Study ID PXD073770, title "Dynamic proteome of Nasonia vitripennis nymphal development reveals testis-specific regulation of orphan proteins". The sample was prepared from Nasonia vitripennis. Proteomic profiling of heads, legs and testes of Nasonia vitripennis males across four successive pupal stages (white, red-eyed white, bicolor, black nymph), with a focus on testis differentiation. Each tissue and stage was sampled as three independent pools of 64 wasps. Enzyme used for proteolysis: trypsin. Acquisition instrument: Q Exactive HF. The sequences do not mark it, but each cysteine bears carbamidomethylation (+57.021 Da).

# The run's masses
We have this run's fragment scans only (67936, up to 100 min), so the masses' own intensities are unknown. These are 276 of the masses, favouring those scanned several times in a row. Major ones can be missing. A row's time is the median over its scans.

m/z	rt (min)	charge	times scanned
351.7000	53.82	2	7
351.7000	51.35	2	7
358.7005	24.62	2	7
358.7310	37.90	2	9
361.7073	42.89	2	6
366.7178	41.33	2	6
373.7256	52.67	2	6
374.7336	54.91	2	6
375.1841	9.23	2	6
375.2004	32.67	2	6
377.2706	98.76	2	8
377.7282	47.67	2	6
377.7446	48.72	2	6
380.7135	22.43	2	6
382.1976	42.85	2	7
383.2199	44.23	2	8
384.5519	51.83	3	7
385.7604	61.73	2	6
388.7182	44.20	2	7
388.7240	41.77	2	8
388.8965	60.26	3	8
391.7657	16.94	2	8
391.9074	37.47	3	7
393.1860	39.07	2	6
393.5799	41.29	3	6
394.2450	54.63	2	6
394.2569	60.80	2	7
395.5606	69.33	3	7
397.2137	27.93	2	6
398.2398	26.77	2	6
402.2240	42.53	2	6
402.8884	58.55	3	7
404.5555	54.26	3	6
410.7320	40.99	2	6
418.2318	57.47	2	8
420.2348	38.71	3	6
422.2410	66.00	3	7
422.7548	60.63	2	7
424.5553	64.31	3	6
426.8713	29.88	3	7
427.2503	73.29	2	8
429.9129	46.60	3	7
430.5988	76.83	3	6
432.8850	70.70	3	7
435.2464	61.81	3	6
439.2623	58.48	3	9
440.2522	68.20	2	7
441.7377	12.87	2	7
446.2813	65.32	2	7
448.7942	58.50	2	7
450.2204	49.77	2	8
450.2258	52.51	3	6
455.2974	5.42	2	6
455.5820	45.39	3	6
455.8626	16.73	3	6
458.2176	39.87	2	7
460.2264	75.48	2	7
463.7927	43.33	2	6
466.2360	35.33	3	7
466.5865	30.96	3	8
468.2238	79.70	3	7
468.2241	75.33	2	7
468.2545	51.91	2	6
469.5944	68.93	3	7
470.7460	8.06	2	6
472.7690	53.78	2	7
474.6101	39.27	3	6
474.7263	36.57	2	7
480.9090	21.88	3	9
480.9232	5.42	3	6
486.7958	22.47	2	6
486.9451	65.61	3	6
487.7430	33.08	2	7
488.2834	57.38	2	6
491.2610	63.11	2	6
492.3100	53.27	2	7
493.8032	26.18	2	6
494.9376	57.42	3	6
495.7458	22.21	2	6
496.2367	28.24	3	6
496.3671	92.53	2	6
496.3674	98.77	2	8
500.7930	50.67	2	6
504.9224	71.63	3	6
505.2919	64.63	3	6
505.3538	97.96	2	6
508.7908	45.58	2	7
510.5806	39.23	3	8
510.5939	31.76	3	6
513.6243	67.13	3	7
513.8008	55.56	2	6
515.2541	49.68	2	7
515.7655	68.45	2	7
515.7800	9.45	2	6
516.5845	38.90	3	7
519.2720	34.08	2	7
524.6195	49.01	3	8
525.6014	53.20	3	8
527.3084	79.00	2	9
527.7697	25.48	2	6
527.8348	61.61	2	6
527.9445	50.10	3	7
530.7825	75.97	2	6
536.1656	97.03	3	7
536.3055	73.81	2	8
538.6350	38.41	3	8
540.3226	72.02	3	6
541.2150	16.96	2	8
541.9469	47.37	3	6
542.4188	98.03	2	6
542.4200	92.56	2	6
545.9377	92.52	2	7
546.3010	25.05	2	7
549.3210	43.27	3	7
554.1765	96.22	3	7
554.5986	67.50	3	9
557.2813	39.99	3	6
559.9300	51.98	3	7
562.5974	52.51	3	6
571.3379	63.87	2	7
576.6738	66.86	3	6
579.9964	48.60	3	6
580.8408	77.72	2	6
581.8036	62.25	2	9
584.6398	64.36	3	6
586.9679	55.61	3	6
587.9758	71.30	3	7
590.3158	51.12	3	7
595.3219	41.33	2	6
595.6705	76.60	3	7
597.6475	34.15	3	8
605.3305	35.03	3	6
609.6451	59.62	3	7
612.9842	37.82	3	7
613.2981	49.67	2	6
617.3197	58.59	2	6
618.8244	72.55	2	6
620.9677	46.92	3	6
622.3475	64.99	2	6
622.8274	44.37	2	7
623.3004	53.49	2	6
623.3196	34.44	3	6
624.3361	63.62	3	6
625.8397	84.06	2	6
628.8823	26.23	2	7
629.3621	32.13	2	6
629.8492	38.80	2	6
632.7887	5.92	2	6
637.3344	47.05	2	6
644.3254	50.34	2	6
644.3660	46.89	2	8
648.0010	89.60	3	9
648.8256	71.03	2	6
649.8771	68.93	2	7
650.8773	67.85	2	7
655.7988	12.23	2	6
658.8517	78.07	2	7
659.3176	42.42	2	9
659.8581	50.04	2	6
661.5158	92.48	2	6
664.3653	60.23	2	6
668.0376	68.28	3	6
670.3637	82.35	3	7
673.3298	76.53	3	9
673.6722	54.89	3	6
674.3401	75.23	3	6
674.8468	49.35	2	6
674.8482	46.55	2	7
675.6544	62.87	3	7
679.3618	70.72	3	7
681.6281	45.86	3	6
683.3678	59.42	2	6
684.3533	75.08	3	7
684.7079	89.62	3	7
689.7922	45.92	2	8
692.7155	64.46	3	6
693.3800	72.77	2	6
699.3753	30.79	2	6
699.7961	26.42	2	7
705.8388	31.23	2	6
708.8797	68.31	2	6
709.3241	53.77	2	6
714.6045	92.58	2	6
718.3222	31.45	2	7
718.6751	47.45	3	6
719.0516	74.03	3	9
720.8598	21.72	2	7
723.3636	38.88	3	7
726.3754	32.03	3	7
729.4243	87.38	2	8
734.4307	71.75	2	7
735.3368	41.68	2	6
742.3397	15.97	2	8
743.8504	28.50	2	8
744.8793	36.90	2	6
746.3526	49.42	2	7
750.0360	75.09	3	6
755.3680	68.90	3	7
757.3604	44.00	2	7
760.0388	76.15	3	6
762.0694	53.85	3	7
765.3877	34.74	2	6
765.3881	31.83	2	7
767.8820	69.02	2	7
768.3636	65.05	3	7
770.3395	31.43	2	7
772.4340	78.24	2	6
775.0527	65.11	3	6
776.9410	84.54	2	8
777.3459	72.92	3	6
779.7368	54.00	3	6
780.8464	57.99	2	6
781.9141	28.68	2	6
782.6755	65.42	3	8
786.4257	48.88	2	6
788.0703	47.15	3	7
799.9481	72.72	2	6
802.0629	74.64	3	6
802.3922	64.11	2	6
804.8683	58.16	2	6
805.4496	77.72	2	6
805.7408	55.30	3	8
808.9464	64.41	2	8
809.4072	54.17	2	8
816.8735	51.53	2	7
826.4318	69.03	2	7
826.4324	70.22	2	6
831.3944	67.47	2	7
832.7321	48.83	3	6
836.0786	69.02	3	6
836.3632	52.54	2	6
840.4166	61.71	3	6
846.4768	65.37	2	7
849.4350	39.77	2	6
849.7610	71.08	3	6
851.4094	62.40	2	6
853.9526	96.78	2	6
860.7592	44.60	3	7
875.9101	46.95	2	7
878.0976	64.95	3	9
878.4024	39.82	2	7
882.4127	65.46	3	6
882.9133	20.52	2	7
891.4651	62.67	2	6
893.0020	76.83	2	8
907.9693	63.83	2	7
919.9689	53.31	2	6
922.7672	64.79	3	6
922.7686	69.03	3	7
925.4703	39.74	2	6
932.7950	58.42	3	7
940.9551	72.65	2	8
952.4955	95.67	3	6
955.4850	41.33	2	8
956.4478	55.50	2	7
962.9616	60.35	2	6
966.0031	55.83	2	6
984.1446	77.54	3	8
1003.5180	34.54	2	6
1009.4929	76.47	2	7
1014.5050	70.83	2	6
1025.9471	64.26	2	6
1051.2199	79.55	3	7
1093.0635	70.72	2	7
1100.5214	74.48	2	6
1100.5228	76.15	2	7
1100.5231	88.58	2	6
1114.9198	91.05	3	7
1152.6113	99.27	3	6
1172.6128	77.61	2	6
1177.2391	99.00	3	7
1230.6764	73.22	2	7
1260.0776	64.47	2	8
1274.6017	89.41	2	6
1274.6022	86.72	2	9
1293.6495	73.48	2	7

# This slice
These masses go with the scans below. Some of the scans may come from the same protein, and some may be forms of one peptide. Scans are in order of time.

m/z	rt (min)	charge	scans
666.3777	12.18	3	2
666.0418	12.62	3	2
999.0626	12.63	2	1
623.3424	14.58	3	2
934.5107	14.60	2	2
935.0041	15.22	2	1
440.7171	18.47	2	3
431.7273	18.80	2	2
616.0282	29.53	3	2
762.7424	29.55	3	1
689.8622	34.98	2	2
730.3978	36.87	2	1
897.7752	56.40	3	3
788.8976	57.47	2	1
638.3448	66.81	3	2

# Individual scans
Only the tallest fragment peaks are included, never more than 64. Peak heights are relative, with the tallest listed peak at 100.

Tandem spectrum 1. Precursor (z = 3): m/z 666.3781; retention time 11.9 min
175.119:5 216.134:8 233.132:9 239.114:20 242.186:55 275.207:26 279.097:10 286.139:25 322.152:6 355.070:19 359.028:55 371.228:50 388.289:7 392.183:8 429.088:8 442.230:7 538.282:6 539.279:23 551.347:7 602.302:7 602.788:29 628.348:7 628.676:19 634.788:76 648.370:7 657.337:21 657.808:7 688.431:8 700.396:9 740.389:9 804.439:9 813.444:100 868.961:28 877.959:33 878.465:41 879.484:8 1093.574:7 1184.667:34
Leading candidate: IKEPESKPNGIDKPTSKK selected as M+1, 0.90
From: non-specific serine/threonine protein kinase (A0A7M7T6N7)
Fragment assignments: y2 = 275.207, y6 = 688.431, y11 = 1184.667, y13++ = 700.396, y15++ = 813.444, y16++ = 877.959, y17+++ = 628.348, b2 = 242.186, b3 = 371.228, y12-NH3++ = 648.370, y15-H2O++ = 804.439, y16-H2O++ = 868.961, int. SK = 216.134, int. GID = 286.139, int. PESK = 442.230, int. PESKP = 539.279, y17+++ iso1 = 628.676, y16++ iso1 = 878.465

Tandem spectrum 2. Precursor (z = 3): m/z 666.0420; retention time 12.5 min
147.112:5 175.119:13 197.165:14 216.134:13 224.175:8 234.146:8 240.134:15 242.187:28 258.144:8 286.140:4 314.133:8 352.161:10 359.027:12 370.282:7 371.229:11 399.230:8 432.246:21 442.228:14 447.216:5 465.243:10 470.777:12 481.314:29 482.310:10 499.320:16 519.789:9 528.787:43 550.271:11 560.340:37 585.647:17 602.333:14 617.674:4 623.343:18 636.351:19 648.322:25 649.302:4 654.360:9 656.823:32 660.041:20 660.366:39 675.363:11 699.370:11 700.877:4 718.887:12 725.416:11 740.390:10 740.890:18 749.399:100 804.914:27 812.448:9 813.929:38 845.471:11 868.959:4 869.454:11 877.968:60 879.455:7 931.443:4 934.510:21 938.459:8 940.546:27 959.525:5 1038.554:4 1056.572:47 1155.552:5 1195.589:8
Leading candidate: KIKEPESKPNGIDKPTSK, 0.99
From: non-specific serine/threonine protein kinase (A0A7M7T6N7)
Fragment assignments: y1 = 147.112, y2 = 234.146, y4 = 432.246, y5 = 560.340, y6 = 675.363, y8 = 845.471, y9 = 959.525, y10 = 1056.572, y10++ = 528.787, y12++ = 636.351, y13++ = 700.877, y14++ = 749.399, y15++ = 813.929, y16++ = 877.968, y16+++ = 585.647, y17++ = 934.510, y17+++ = 623.343, b2 = 242.187, b3 = 370.282, b4 = 499.320, b6 = 725.416, b7 = 812.448, b8 = 940.546, b8++ = 470.777, b13++ = 718.887, y2-H2O = 216.134, y10-H2O = 1038.554, y10-H2O++ = 519.789, y14-H2O++ = 740.390, y14-NH3++ = 740.890, y15-H2O++ = 804.914, y16-H2O++ = 868.959, y16-NH3++ = 869.454, b2-H2O = 224.175, b4-H2O = 481.314, p-H2O+++ = 660.041, p-NH3+++ = 660.366, int. KE-H2O = 240.134, int. KE = 258.144, int. GID = 286.140, int. PES = 314.133, int. IKE = 371.229, int. PESK = 442.228

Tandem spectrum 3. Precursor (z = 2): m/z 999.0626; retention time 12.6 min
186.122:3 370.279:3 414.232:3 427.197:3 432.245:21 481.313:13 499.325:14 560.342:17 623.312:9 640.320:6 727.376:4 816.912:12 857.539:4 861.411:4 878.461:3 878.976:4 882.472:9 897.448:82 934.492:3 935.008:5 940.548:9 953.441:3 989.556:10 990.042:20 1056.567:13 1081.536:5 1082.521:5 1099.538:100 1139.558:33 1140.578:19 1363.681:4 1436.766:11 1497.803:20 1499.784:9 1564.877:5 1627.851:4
Leading candidate: KIKEPESKPNGIDKPTSK selected as M+1, 0.90
From: non-specific serine/threonine protein kinase (A0A7M7T6N7)
Fragment assignments: y4 = 432.245, y5 = 560.342, y10 = 1056.567, y14 = 1497.803, y17++ = 934.492, b3 = 370.279, b4 = 499.325, b8 = 940.548, b13 = 1436.766, b14 = 1564.877, y4-H2O = 414.232, b4-H2O = 481.313, p-H2O++ = 989.556, p-NH3++ = 990.042

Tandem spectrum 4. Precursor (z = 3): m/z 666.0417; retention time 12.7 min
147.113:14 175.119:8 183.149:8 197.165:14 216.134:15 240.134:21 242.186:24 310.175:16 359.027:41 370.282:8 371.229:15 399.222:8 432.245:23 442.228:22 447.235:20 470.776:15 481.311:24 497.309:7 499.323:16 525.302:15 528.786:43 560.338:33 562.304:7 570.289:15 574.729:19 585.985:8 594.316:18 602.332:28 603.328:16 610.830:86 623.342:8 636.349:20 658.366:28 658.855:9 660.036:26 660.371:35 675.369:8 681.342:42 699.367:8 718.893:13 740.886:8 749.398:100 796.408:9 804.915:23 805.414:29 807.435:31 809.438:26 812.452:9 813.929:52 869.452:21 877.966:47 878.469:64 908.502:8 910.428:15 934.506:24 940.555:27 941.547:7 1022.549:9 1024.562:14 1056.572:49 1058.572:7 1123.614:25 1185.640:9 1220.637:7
Same precursor as scan 2 and at about the same time. Shared peaks include scan 2's y10, y10++, y12++, y14++, y15++, y16++, y17++ and y17+++.
Leading candidate: KIKEPESKPNGIDKPTSK, 0.99
From: non-specific serine/threonine protein kinase (A0A7M7T6N7)
Fragment assignments: y1 = 147.113, y4 = 432.245, y5 = 560.338, y6 = 675.369, y10 = 1056.572, y10++ = 528.786, y12++ = 636.349, y14++ = 749.398, y15++ = 813.929, y16++ = 877.966, y17++ = 934.506, y17+++ = 623.342, b2 = 242.186, b3 = 370.282, b4 = 499.323, b7 = 812.452, b8 = 940.555, b8++ = 470.776, b13++ = 718.893, y2-H2O = 216.134, y14-NH3++ = 740.886, y15-H2O++ = 804.915, y15-NH3++ = 805.414, y16-NH3++ = 869.452, b4-H2O = 481.311, p-H2O+++ = 660.036, p-NH3+++ = 660.371, int. IKE = 371.229, int. PESK = 442.228, y16++ iso1 = 878.469

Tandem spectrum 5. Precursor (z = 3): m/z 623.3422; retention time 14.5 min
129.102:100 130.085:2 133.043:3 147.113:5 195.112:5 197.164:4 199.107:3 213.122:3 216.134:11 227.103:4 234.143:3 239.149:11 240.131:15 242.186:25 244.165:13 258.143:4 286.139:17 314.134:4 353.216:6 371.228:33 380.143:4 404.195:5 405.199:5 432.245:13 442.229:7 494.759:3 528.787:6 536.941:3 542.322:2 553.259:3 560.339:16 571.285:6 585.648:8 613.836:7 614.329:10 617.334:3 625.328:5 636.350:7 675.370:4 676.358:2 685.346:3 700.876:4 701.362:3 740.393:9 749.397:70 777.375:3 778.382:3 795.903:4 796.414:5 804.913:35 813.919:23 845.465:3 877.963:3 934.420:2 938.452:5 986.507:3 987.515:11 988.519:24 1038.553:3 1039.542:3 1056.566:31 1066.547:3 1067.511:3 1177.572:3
Relative to scan 4, the neutral mass is about 128.10 Da lighter. Recurring here: that scan's y5, y6, y10, y10++, y12++, y14++, y15++ and y16++. Moved by the same mass: scan 4's b3 to 242.186 (b2 here), b4 to 371.228 (b3 here).
Leading candidate: IKEPESKPNGIDKPTSK, 0.99
From: non-specific serine/threonine protein kinase (A0A7M7T6N7)
Fragment assignments: y1 = 147.113, y2 = 234.143, y4 = 432.245, y5 = 560.339, y6 = 675.370, y8 = 845.465, y10 = 1056.566, y10++ = 528.787, y12++ = 636.350, y13++ = 700.876, y14++ = 749.397, y15++ = 813.919, y16++ = 877.963, y16+++ = 585.648, b2 = 242.186, b3 = 371.228, y1-H2O = 129.102, y1-NH3 = 130.085, y2-H2O = 216.134, y10-H2O = 1038.553, y10-NH3 = 1039.542, y14-H2O++ = 740.393, y15-H2O++ = 804.913, b3-H2O = 353.216, p-H2O+++ = 617.334, int. PT = 199.107, int. EP = 227.103, int. KE = 258.143, int. GID = 286.139, int. PES = 314.134, int. PESK = 442.229, int. PNGIDK = 625.328

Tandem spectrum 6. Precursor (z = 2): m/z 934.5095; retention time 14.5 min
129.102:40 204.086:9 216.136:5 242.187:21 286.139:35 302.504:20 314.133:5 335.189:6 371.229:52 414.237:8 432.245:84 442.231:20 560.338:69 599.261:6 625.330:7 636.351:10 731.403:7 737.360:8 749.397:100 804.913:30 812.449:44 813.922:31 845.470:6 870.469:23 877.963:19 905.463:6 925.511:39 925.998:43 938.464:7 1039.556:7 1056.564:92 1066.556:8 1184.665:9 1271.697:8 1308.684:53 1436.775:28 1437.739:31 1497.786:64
Same neutral mass as scan 5, in a different charge state and at about the same time. Recurring here: scan 5's y4, y5, y8, y10, y12++, y14++, y15++ and y16++.
Leading candidate: IKEPESKPNGIDKPTSK, 0.99
From: non-specific serine/threonine protein kinase (A0A7M7T6N7)
Fragment assignments: y3 = 335.189, y4 = 432.245, y5 = 560.338, y8 = 845.470, y10 = 1056.564, y11 = 1184.665, y12 = 1271.697, y12++ = 636.351, y14 = 1497.786, y14++ = 749.397, y15++ = 813.922, y16++ = 877.963, b2 = 242.187, b3 = 371.229, b7 = 812.449, b12 = 1308.684, b13 = 1436.775, y1-H2O = 129.102, y2-H2O = 216.136, y4-H2O = 414.237, y15-H2O++ = 804.913, p-H2O++ = 925.511, p-NH3++ = 925.998, int. GID = 286.139, int. PES = 314.133, int. PESK = 442.231, int. PNGIDK = 625.330

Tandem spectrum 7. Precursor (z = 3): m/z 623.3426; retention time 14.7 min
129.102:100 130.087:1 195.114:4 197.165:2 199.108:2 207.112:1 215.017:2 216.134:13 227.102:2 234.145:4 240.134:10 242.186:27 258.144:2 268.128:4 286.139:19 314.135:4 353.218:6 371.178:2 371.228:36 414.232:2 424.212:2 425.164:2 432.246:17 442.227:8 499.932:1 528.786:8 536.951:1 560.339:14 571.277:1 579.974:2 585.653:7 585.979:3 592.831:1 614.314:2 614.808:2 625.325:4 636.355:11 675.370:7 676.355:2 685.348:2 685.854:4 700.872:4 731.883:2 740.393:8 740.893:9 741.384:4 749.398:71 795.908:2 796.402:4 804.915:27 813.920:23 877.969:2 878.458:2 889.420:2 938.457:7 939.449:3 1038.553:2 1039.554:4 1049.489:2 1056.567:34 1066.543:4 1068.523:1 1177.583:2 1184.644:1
Same precursor as scan 5 and at about the same time. The peaks in common include that scan's y6, y10, y10++, y12++, y13++, y14++, y15++ and y16++.
Leading candidate: IKEPESKPNGIDKPTSK, 0.99
From: non-specific serine/threonine protein kinase (A0A7M7T6N7)
Fragment assignments: y2 = 234.145, y4 = 432.246, y5 = 560.339, y6 = 675.370, y10 = 1056.567, y10++ = 528.786, y11++ = 592.831, y12++ = 636.355, y13++ = 700.872, y14++ = 749.398, y14+++ = 499.932, y15++ = 813.920, y16++ = 877.969, b2 = 242.186, b3 = 371.228, y1-H2O = 129.102, y1-NH3 = 130.087, y2-H2O = 216.134, y4-H2O = 414.232, y10-H2O = 1038.553, y14-H2O++ = 740.393, y14-NH3++ = 740.893, y15-H2O++ = 804.915, b3-H2O = 353.218, int. PT = 199.108, int. EP = 227.102, int. KE-H2O = 240.134, int. KE = 258.144, int. GID = 286.139, int. PES = 314.135, int. PESK = 442.227, int. PNGIDK = 625.325

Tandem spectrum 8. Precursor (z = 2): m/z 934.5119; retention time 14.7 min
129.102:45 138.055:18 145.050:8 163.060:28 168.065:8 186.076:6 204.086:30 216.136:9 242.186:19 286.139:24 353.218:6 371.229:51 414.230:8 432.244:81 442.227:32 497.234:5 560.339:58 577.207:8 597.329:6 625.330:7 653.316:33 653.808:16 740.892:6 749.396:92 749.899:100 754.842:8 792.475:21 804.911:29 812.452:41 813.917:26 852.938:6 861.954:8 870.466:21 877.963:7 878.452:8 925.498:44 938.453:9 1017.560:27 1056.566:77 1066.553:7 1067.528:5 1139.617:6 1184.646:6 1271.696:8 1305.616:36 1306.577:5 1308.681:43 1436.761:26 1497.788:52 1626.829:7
The same neutral mass as scan 7, in a different charge state and at about the same time. The peaks in common include that scan's b2, b3, y4, y5, y10, y14++, y15++ and y16++.
Leading candidate: IKEPESKPNGIDKPTSK, 0.99
From: non-specific serine/threonine protein kinase (A0A7M7T6N7)
Fragment assignments: y4 = 432.244, y5 = 560.339, y10 = 1056.566, y11 = 1184.646, y12 = 1271.696, y14 = 1497.788, y14++ = 749.396, y15 = 1626.829, y15++ = 813.917, y16++ = 877.963, b2 = 242.186, b3 = 371.229, b5 = 597.329, b7 = 812.452, b12 = 1308.681, b13 = 1436.761, y1-H2O = 129.102, y2-H2O = 216.136, y4-H2O = 414.230, y14-NH3++ = 740.892, y15-H2O++ = 804.911, b3-H2O = 353.218, b16-NH3++ = 852.938, p-H2O++ = 925.498, int. GID = 286.139, int. PESK = 442.227, int. PNGID = 497.234, int. PNGIDK = 625.330, y14++ iso1 = 749.899

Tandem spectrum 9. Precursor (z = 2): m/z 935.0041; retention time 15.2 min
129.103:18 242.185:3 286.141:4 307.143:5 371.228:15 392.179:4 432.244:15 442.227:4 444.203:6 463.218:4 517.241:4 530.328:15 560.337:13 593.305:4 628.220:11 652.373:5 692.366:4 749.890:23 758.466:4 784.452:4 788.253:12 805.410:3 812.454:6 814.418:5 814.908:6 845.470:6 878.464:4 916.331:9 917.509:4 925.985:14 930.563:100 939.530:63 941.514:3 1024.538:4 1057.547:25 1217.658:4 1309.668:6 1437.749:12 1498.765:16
Against scan 8, the neutral mass is about 0.98 Da heavier. The peaks in common include scan 8's b2, b3, b7, y4 and y5. Shifted by that mass, divided by the ion's charge: that scan's b12 to 1309.668, b13 to 1437.749, y10 to 1057.547, y14 to 1498.765, y14++ to 749.890.
Leading candidate: IKEPESKPN[Deamidated]GIDKPTSK, 0.90
From: non-specific serine/threonine protein kinase (A0A7M7T6N7)
Fragment assignments: y4 = 432.244, y5 = 560.337, y8 = 845.470, y10 = 1057.547, y14 = 1498.765, y14++ = 749.890, y15++ = 814.418, y16++ = 878.464, b2 = 242.185, b3 = 371.228, b7 = 812.454, b9 = 1024.538, b12 = 1309.668, b13 = 1437.749, y1-H2O = 129.103, y13-H2O++ = 692.366, y15-H2O++ = 805.410, a7 = 784.452, p-H2O++ = 925.985, int. N[Deamidated]GI = 286.141, int. PESK = 442.227

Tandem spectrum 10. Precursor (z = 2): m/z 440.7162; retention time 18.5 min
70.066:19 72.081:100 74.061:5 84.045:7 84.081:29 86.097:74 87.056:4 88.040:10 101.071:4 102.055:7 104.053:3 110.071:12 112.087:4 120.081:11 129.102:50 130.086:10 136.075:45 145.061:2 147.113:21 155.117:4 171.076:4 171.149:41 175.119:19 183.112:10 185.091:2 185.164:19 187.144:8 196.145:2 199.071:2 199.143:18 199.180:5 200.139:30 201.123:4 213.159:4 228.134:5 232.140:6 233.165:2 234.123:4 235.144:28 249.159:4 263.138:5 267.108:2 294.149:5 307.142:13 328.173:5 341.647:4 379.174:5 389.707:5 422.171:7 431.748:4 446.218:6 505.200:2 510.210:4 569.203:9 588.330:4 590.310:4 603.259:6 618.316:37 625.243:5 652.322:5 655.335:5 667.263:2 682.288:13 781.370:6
Leading candidate: VVIM[Oxidation]DCK, 0.99
From: non-specific serine/threonine protein kinase (A0A7M7T6N7)
Fragment assignments: y1 = 147.113, y2 = 307.142, y3 = 422.171, y4 = 569.203, y5 = 682.288, y5++ = 341.647, b2 = 199.143, y1-H2O = 129.102, y1-NH3 = 130.086, a2 = 171.149, V immonium = 72.081, K-NH3 immonium = 84.081, L/I immonium = 86.097, D immonium = 88.040, M immonium = 104.053

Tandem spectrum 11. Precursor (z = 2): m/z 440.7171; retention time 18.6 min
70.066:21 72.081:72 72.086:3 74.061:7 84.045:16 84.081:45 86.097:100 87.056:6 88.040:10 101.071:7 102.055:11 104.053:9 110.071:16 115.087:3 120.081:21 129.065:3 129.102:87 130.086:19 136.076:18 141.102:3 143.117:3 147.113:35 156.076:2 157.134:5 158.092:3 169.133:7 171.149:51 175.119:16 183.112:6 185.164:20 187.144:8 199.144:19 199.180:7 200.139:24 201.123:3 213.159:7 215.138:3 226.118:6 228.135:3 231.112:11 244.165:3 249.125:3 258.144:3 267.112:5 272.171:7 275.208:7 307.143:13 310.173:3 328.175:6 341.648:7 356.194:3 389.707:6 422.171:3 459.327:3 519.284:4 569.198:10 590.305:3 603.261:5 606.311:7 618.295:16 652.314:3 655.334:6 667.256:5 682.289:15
The same precursor as scan 10 and at about the same time. The peaks in common include that scan's b2, y1, y2, y3, y5 and y5++.
Leading candidate: VVIM[Oxidation]DCK, 0.99
From: non-specific serine/threonine protein kinase (A0A7M7T6N7)
Fragment assignments: y1 = 147.113, y2 = 307.143, y3 = 422.171, y5 = 682.289, y5++ = 341.648, b2 = 199.144, y1-H2O = 129.102, y1-NH3 = 130.086, y5-CH4SO = 618.295, a2 = 171.149, int. VI-CO = 185.164, int. VI = 213.159, V immonium = 72.081, K-NH3 immonium = 84.081, L/I immonium = 86.097, D immonium = 88.040, M immonium = 104.053

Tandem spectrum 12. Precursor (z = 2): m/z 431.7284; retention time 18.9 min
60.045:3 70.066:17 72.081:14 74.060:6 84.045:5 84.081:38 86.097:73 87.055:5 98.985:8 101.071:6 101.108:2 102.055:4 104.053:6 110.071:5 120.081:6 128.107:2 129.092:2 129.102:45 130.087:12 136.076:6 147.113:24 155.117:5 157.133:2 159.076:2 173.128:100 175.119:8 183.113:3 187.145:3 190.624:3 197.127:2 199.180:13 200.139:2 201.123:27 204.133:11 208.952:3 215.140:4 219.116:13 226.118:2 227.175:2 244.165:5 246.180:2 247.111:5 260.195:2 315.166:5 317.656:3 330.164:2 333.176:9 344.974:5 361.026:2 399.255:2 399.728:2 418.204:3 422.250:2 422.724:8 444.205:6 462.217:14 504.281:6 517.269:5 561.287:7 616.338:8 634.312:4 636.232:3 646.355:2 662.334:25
Leading candidate: SITVEEGK, 0.99
From: non-specific serine/threonine protein kinase (A0A7M7T6N7)
Fragment assignments: y1 = 147.113, y2 = 204.133, y3 = 333.176, y4 = 462.217, y5 = 561.287, y6 = 662.334, b2 = 201.123, y1-H2O = 129.102, y1-NH3 = 130.087, y3-H2O = 315.166, y4-H2O = 444.205, b2-H2O = 183.113, a1 = 60.045, a2 = 173.128, p-H2O++ = 422.724, int. IT-CO = 187.145, int. IT-H2O = 197.127, int. IT = 215.140, int. TVE = 330.164, V immonium = 72.081, T immonium = 74.060, E-H2O immonium = 84.045, K-NH3 immonium = 84.081, L/I immonium = 86.097, K immonium = 101.108, E immonium = 102.055

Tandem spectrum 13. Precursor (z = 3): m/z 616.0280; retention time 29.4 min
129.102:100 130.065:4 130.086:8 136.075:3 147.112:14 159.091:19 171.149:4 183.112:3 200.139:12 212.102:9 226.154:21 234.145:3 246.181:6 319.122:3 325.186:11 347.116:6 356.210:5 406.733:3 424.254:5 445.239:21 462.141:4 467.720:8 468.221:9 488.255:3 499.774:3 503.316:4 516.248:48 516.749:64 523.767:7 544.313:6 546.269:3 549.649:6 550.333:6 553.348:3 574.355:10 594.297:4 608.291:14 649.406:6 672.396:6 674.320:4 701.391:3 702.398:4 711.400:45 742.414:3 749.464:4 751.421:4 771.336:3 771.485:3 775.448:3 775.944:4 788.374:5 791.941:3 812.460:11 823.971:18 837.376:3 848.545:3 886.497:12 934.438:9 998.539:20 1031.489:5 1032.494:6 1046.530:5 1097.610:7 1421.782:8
Leading candidate: AKPKPNIVWTHAGTVVK, 0.99
From: non-specific serine/threonine protein kinase (A0A7M7T6N7)
Fragment assignments: y1 = 147.112, y2 = 246.181, y5 = 503.316, y6 = 574.355, y7++ = 356.210, y8 = 812.460, y8++ = 406.733, y9 = 998.539, y9++ = 499.774, y10 = 1097.610, y13 = 1421.782, y13++ = 711.400, y14++ = 775.448, y15++ = 823.971, y15+++ = 549.649, b2 = 200.139, b7 = 749.464, b14++ = 751.421, y1-H2O = 129.102, y1-NH3 = 130.086, y13-H2O++ = 702.398, b2-NH3 = 183.112, b14-H2O++ = 742.414, b15-H2O++ = 791.941, int. PNI = 325.186, int. PNIV = 424.254, int. PKPNI = 550.333, int. PKPNIV = 649.406, W immonium = 159.091, y14++ iso1 = 775.944

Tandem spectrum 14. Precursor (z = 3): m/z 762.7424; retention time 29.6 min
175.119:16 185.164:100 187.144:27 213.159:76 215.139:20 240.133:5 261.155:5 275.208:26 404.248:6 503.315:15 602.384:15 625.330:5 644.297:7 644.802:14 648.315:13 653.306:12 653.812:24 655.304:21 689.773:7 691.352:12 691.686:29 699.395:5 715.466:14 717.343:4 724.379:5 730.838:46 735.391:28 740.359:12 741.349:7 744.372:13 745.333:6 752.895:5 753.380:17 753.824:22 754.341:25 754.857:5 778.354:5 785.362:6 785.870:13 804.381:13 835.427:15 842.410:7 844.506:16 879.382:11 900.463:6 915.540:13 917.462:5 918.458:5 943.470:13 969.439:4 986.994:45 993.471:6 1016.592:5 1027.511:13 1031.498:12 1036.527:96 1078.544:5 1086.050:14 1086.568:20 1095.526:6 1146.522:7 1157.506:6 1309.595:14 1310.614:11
Leading candidate: IVVSSEHGKDESTAELVVEKK selected as M+2, 0.99
From: non-specific serine/threonine protein kinase (A0A7M7T6N7)
Fragment assignments: y2 = 275.208, y3 = 404.248, y4 = 503.315, y5 = 602.384, y6 = 715.466, y7 = 844.506, y8 = 915.540, y9 = 1016.592, y15++ = 835.427, y17++ = 943.470, y18++ = 986.994, y19++ = 1036.527, y19+++ = 691.352, y20++ = 1086.050, b2 = 213.159, b15++ = 785.362, y19-H2O++ = 1027.511, a2 = 185.164, y19+++ iso1 = 691.686, b15++ iso1 = 785.870

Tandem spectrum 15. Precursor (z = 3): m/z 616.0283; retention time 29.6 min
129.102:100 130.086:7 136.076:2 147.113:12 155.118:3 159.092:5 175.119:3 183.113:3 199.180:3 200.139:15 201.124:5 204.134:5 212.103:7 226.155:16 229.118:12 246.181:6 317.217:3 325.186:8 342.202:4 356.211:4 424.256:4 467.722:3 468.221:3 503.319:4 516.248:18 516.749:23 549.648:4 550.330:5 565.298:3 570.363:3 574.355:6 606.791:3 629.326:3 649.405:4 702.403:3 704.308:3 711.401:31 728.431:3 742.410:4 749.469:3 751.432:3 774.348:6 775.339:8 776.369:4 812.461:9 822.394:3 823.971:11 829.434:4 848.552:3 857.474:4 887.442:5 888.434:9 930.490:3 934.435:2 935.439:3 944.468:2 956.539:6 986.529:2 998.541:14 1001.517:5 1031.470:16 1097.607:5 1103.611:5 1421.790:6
Same precursor as scan 13 and at about the same time. The peaks in common include scan 13's y6, y7++, y8, y9, y10, y13, y15++ and y15+++.
Leading candidate: AKPKPNIVWTHAGTVVK, 0.99
From: non-specific serine/threonine protein kinase (A0A7M7T6N7)
Fragment assignments: y1 = 147.113, y2 = 246.181, y5 = 503.319, y6 = 574.355, y7++ = 356.211, y8 = 812.461, y9 = 998.541, y10 = 1097.607, y13 = 1421.790, y15++ = 823.971, y15+++ = 549.648, b2 = 200.139, b7 = 749.469, y1-H2O = 129.102, y1-NH3 = 130.086, b2-NH3 = 183.113, b14-H2O++ = 742.410, int. PNI = 325.186, int. PNIV = 424.256, int. PKPNI = 550.330, int. PKPNIV = 649.405, W immonium = 159.092

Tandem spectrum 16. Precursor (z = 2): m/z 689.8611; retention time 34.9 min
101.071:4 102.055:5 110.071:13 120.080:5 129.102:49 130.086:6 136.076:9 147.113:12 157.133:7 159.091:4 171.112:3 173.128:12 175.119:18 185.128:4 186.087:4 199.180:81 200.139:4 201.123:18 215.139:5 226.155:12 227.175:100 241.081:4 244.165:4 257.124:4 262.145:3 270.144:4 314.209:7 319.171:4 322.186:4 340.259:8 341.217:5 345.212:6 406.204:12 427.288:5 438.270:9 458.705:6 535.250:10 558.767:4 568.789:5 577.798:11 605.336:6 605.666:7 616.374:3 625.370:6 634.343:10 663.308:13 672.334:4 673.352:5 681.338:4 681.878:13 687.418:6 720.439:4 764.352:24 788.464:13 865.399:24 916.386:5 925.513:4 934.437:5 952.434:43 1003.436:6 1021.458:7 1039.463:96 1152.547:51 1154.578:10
Leading candidate: LLISSTTQESSGR, 0.99
From: non-specific serine/threonine protein kinase (A0A7M7T6N7)
Fragment assignments: y1 = 175.119, y3 = 319.171, y4 = 406.204, y5 = 535.250, y6 = 663.308, y7 = 764.352, y8 = 865.399, y9 = 952.434, y10 = 1039.463, y11 = 1152.547, b2 = 227.175, b3 = 340.259, b4 = 427.288, y10-H2O = 1021.458, a2 = 199.180, int. IS-CO = 173.128, int. IS = 201.123, int. LIS = 314.209, Q immonium = 101.071, E immonium = 102.055

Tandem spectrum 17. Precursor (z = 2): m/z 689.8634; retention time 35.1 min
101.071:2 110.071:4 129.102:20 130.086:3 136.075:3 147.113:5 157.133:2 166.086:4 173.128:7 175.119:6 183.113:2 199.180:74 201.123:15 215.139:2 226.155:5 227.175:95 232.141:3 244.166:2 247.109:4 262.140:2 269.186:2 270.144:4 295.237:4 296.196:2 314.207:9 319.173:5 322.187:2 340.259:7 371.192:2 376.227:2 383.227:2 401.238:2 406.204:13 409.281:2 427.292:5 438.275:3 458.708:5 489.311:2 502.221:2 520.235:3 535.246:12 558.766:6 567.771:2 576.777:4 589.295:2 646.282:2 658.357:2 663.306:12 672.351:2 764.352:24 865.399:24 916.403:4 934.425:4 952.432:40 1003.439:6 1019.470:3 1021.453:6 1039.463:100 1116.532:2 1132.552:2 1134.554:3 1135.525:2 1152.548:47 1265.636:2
The same precursor as scan 16 and at about the same time. Recurring here: scan 16's y4, y5, y6, y7, y8, y9, y10 and y11.
Leading candidate: LLISSTTQESSGR, 0.99
From: non-specific serine/threonine protein kinase (A0A7M7T6N7)
Fragment assignments: y1 = 175.119, y2 = 232.141, y3 = 319.173, y4 = 406.204, y5 = 535.246, y6 = 663.306, y7 = 764.352, y8 = 865.399, y9 = 952.432, y10 = 1039.463, y10++ = 520.235, y11 = 1152.548, y11++ = 576.777, y12 = 1265.636, b2 = 227.175, b3 = 340.259, b4 = 427.292, y6-NH3 = 646.282, y9-H2O = 934.425, y10-H2O = 1021.453, y11-NH3 = 1135.525, y11-H2O++ = 567.771, b4-H2O = 409.281, a2 = 199.180, int. IS-CO = 173.128, int. IS-H2O = 183.113, int. IS = 201.123, int. LIS-H2O = 296.196, int. LIS = 314.207, int. LISS = 401.238, Q immonium = 101.071

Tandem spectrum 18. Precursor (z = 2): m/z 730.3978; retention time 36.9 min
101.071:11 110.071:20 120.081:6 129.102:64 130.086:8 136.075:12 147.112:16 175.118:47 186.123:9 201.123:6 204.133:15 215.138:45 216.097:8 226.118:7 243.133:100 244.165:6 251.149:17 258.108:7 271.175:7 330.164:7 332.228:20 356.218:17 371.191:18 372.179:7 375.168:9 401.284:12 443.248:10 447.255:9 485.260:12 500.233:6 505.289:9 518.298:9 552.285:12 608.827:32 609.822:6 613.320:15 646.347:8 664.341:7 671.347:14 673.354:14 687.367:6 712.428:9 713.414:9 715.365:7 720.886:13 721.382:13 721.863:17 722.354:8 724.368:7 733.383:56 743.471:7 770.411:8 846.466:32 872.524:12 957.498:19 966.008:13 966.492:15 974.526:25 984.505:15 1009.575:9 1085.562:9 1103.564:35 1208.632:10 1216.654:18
Leading candidate: LEIEQISQADKGK selected as M+1, 0.99
From: non-specific serine/threonine protein kinase (A0A7M7T6N7)
Fragment assignments: y1 = 147.112, y2 = 204.133, y3 = 332.228, y4 = 447.255, y5 = 518.298, y6 = 646.347, y7 = 733.383, y8 = 846.466, y9 = 974.526, y10 = 1103.564, y10++ = 552.285, y11 = 1216.654, y11++ = 608.827, y12++ = 673.354, b2 = 243.133, b3 = 356.218, b4 = 485.260, b5 = 613.320, y1-H2O = 129.102, y1-NH3 = 130.086, y2-H2O = 186.123, y7-H2O = 715.365, y9-NH3 = 957.498, y10-H2O = 1085.562, y12-H2O++ = 664.341, a2 = 215.138, p-H2O++ = 720.886, p-NH3++ = 721.382, int. IS = 201.123, int. SQ = 216.097, int. EQ = 258.108, int. IEQ = 371.191, int. EIE = 372.179, int. EIEQ = 500.233, Q immonium = 101.071

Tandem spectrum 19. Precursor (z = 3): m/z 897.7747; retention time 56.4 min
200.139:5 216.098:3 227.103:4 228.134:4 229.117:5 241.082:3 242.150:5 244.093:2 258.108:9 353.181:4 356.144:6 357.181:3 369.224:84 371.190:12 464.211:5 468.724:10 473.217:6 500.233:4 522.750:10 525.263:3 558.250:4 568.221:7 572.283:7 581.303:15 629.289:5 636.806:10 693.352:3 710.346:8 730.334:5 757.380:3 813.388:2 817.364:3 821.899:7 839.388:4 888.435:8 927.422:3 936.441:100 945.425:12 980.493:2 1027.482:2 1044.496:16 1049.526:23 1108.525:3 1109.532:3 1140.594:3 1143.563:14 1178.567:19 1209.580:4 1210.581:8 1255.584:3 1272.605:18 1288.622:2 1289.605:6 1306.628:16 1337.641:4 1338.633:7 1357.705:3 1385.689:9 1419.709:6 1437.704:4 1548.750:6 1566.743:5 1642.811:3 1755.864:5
Leading candidate: NEKGEATSQVVEIQELPEEPDPPR, 0.99
From: non-specific serine/threonine protein kinase (A0A7M7T6N7)
Fragment assignments: y3 = 369.224, y5 = 581.303, y6 = 710.346, y7 = 839.388, y8 = 936.441, y8++ = 468.724, y9 = 1049.526, y9++ = 525.263, y10 = 1178.567, y11 = 1306.628, y12 = 1419.709, y13 = 1548.750, b2 = 244.093, b5 = 558.250, b6 = 629.289, b7 = 730.334, b8 = 817.364, b9 = 945.425, b9++ = 473.217, b10 = 1044.496, b10++ = 522.750, b11 = 1143.563, b11++ = 572.283, b12 = 1272.605, b12++ = 636.806, b13 = 1385.689, b13++ = 693.352, b14++ = 757.380, b15++ = 821.899, b16 = 1755.864, b22++ = 1210.581, y11-H2O = 1288.622, y11-NH3 = 1289.605, b9-H2O = 927.422, b9-H2O++ = 464.211, b12-NH3 = 1255.584, b15-NH3++ = 813.388, a2 = 216.098, int. QV-CO = 200.139, int. PE = 227.103, int. QV = 228.134, int. VE = 229.117, int. IQ = 242.150, int. QE = 258.108, int. EIQ-H2O = 353.181, int. PEE = 356.144, int. EIQ = 371.190, int. EIQE = 500.233, int. PEEPD = 568.221

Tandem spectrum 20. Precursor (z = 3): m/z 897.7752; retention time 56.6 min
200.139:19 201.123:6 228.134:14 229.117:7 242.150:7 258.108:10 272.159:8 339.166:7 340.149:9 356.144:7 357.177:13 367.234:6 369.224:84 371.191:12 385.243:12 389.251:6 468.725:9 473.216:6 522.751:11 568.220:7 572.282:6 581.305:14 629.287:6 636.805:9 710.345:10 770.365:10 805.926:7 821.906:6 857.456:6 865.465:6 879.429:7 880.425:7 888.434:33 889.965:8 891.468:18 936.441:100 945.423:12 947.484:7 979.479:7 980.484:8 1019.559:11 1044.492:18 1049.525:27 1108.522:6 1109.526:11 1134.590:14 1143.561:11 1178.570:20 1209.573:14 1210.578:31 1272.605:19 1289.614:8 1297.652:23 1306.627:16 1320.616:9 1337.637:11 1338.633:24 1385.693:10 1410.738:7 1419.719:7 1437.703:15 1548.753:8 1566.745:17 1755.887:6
Same precursor as scan 19 and at about the same time. Shared peaks include scan 19's y6, y8, y8++, y9, y10, y11, y12 and y13.
Leading candidate: NEKGEATSQVVEIQELPEEPDPPR, 0.99
From: non-specific serine/threonine protein kinase (A0A7M7T6N7)
Fragment assignments: y3 = 369.224, y5 = 581.305, y6 = 710.345, y8 = 936.441, y8++ = 468.725, y9 = 1049.525, y10 = 1178.570, y11 = 1306.627, y12 = 1419.719, y13 = 1548.753, b6 = 629.287, b9 = 945.423, b9++ = 473.216, b10 = 1044.492, b10++ = 522.751, b11 = 1143.561, b11++ = 572.282, b12 = 1272.605, b12++ = 636.805, b13 = 1385.693, b15++ = 821.906, b16 = 1755.887, b22++ = 1210.578, y11-NH3 = 1289.614, int. QV-CO = 200.139, int. VE-CO = 201.123, int. QV = 228.134, int. VE = 229.117, int. IQ = 242.150, int. QE = 258.108, int. PEE = 356.144, int. EIQ = 371.191, int. PEEPD = 568.220
Probably mixed in: IASLLYDKGANVNFAAK (2+, m/z 897.99): b3 = 272.159, b4 = 385.243, y9 = 891.468, y10 = 1019.559, y11 = 1134.590, y12 = 1297.652, y13 = 1410.738

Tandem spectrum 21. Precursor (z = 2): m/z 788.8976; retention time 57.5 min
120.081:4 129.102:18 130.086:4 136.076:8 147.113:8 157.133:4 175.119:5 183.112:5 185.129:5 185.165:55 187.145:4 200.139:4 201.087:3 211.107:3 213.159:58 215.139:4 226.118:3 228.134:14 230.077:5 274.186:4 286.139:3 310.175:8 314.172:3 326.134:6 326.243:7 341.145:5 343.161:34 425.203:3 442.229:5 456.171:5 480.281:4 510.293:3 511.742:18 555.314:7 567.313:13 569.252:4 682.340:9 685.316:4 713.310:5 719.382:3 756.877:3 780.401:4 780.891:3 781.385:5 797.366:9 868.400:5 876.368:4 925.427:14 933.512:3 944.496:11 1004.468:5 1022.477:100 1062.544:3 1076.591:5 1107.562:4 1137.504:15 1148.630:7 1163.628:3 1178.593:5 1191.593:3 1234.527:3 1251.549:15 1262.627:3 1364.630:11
Leading candidate: LVLNDPGADDSGLYK, 0.99
From: non-specific serine/threonine protein kinase (A0A7M7T6N7)
Fragment assignments: y1 = 147.113, y2 = 310.175, y4 = 480.281, y5 = 567.313, y6 = 682.340, y7 = 797.366, y8 = 868.400, y9 = 925.427, y10 = 1022.477, y10++ = 511.742, y11 = 1137.504, y11++ = 569.252, y12 = 1251.549, y13 = 1364.630, b2 = 213.159, b3 = 326.243, b5 = 555.314, y1-H2O = 129.102, y1-NH3 = 130.086, y10-H2O = 1004.468, y12-NH3 = 1234.527, a2 = 185.165, int. LN-CO = 200.139, int. PGA = 226.118, int. LN = 228.134, int. ND = 230.077, int. DPGA = 341.145, int. LND = 343.161, int. VLND = 442.229, int. PGADD = 456.171, Y immonium = 136.076

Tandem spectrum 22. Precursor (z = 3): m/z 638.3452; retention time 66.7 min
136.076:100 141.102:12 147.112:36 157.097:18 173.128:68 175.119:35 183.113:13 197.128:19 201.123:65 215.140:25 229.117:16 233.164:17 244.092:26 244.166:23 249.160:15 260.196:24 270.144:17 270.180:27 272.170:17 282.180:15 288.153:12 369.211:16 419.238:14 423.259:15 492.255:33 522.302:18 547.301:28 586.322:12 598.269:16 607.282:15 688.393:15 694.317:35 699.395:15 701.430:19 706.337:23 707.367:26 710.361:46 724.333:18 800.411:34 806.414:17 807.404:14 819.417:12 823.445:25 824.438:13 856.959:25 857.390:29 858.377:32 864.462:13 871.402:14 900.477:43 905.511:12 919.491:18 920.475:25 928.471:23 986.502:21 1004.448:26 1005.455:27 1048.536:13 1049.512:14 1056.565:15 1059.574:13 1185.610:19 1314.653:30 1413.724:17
Leading candidate: ISLSVVEEKNDIYYIK, 0.99
From: non-specific serine/threonine protein kinase (A0A7M7T6N7)
Fragment assignments: y1 = 147.112, y2 = 260.196, y3 = 423.259, y4 = 586.322, y7 = 928.471, y8 = 1056.565, y9 = 1185.610, y10 = 1314.653, y11 = 1413.724, y11++ = 707.367, y13++ = 800.411, y14++ = 856.959, y15++ = 900.477, b2 = 201.123, b2-H2O = 183.113, a2 = 173.128, int. SLS-H2O = 270.144, int. SLS = 288.153, Y immonium = 136.076

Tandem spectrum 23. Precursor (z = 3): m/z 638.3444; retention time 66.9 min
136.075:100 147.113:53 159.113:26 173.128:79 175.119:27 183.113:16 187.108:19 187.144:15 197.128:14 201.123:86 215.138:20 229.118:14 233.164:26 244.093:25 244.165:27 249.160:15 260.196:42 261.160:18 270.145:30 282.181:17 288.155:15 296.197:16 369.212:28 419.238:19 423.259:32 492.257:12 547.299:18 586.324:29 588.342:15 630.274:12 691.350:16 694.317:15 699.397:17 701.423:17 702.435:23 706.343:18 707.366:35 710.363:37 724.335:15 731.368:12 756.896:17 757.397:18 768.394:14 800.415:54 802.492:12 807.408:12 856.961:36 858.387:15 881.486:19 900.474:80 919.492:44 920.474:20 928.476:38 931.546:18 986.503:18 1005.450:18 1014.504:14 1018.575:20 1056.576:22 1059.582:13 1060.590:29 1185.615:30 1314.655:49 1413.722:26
Same precursor as scan 22 and at about the same time. Recurring here: that scan's y8, y9, y10, y11, y11++, y13++, y14++ and y15++.
Leading candidate: ISLSVVEEKNDIYYIK, 0.99
From: non-specific serine/threonine protein kinase (A0A7M7T6N7)
Fragment assignments: y1 = 147.113, y2 = 260.196, y3 = 423.259, y4 = 586.324, y7 = 928.476, y8 = 1056.576, y9 = 1185.615, y10 = 1314.655, y11 = 1413.722, y11++ = 707.366, y12++ = 756.896, y13++ = 800.415, y14++ = 856.961, y15++ = 900.474, b2 = 201.123, b2-H2O = 183.113, b3-H2O = 296.197, a2 = 173.128, int. SV-CO = 159.113, int. SV = 187.108, int. VE = 229.118, int. SLS-H2O = 270.145, int. SLS = 288.155, Y immonium = 136.075, y12++ iso1 = 757.397

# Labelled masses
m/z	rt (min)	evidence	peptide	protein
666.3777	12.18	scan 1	IKEPESKPNGIDKPTSKK selected as M+1	non-specific serine/threonine protein kinase (A0A7M7T6N7)
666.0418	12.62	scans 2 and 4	KIKEPESKPNGIDKPTSK	non-specific serine/threonine protein kinase (A0A7M7T6N7)
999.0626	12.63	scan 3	KIKEPESKPNGIDKPTSK selected as M+1	non-specific serine/threonine protein kinase (A0A7M7T6N7)
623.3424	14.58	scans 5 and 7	IKEPESKPNGIDKPTSK	non-specific serine/threonine protein kinase (A0A7M7T6N7)
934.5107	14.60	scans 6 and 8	IKEPESKPNGIDKPTSK	non-specific serine/threonine protein kinase (A0A7M7T6N7)
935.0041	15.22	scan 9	IKEPESKPN[Deamidated]GIDKPTSK	non-specific serine/threonine protein kinase (A0A7M7T6N7)
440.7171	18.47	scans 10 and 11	VVIM[Oxidation]DCK	non-specific serine/threonine protein kinase (A0A7M7T6N7)
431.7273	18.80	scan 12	SITVEEGK	non-specific serine/threonine protein kinase (A0A7M7T6N7)
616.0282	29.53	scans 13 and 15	AKPKPNIVWTHAGTVVK	non-specific serine/threonine protein kinase (A0A7M7T6N7)
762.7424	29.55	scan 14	IVVSSEHGKDESTAELVVEKK selected as M+2	non-specific serine/threonine protein kinase (A0A7M7T6N7)
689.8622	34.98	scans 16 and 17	LLISSTTQESSGR	non-specific serine/threonine protein kinase (A0A7M7T6N7)
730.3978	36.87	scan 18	LEIEQISQADKGK selected as M+1	non-specific serine/threonine protein kinase (A0A7M7T6N7)
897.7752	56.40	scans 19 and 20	NEKGEATSQVVEIQELPEEPDPPR	non-specific serine/threonine protein kinase (A0A7M7T6N7)
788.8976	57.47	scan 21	LVLNDPGADDSGLYK	non-specific serine/threonine protein kinase (A0A7M7T6N7)
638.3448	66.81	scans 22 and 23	ISLSVVEEKNDIYYIK	non-specific serine/threonine protein kinase (A0A7M7T6N7)

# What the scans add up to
- Scans 1, 2, 3, 4, 5, 6, 7, 8, 9, 10, 11, 12, 13, 14, 15, 16, 17, 18, 19, 20, 21, 22 and 23: 12 peptides of non-specific serine/threonine protein kinase (A0A7M7T6N7). These scans cover residues 558-564, 567-583, 588-618, 702-714, 721-744, 751-758, 801-813, 816-836 and 917-935 of its 9453 residues.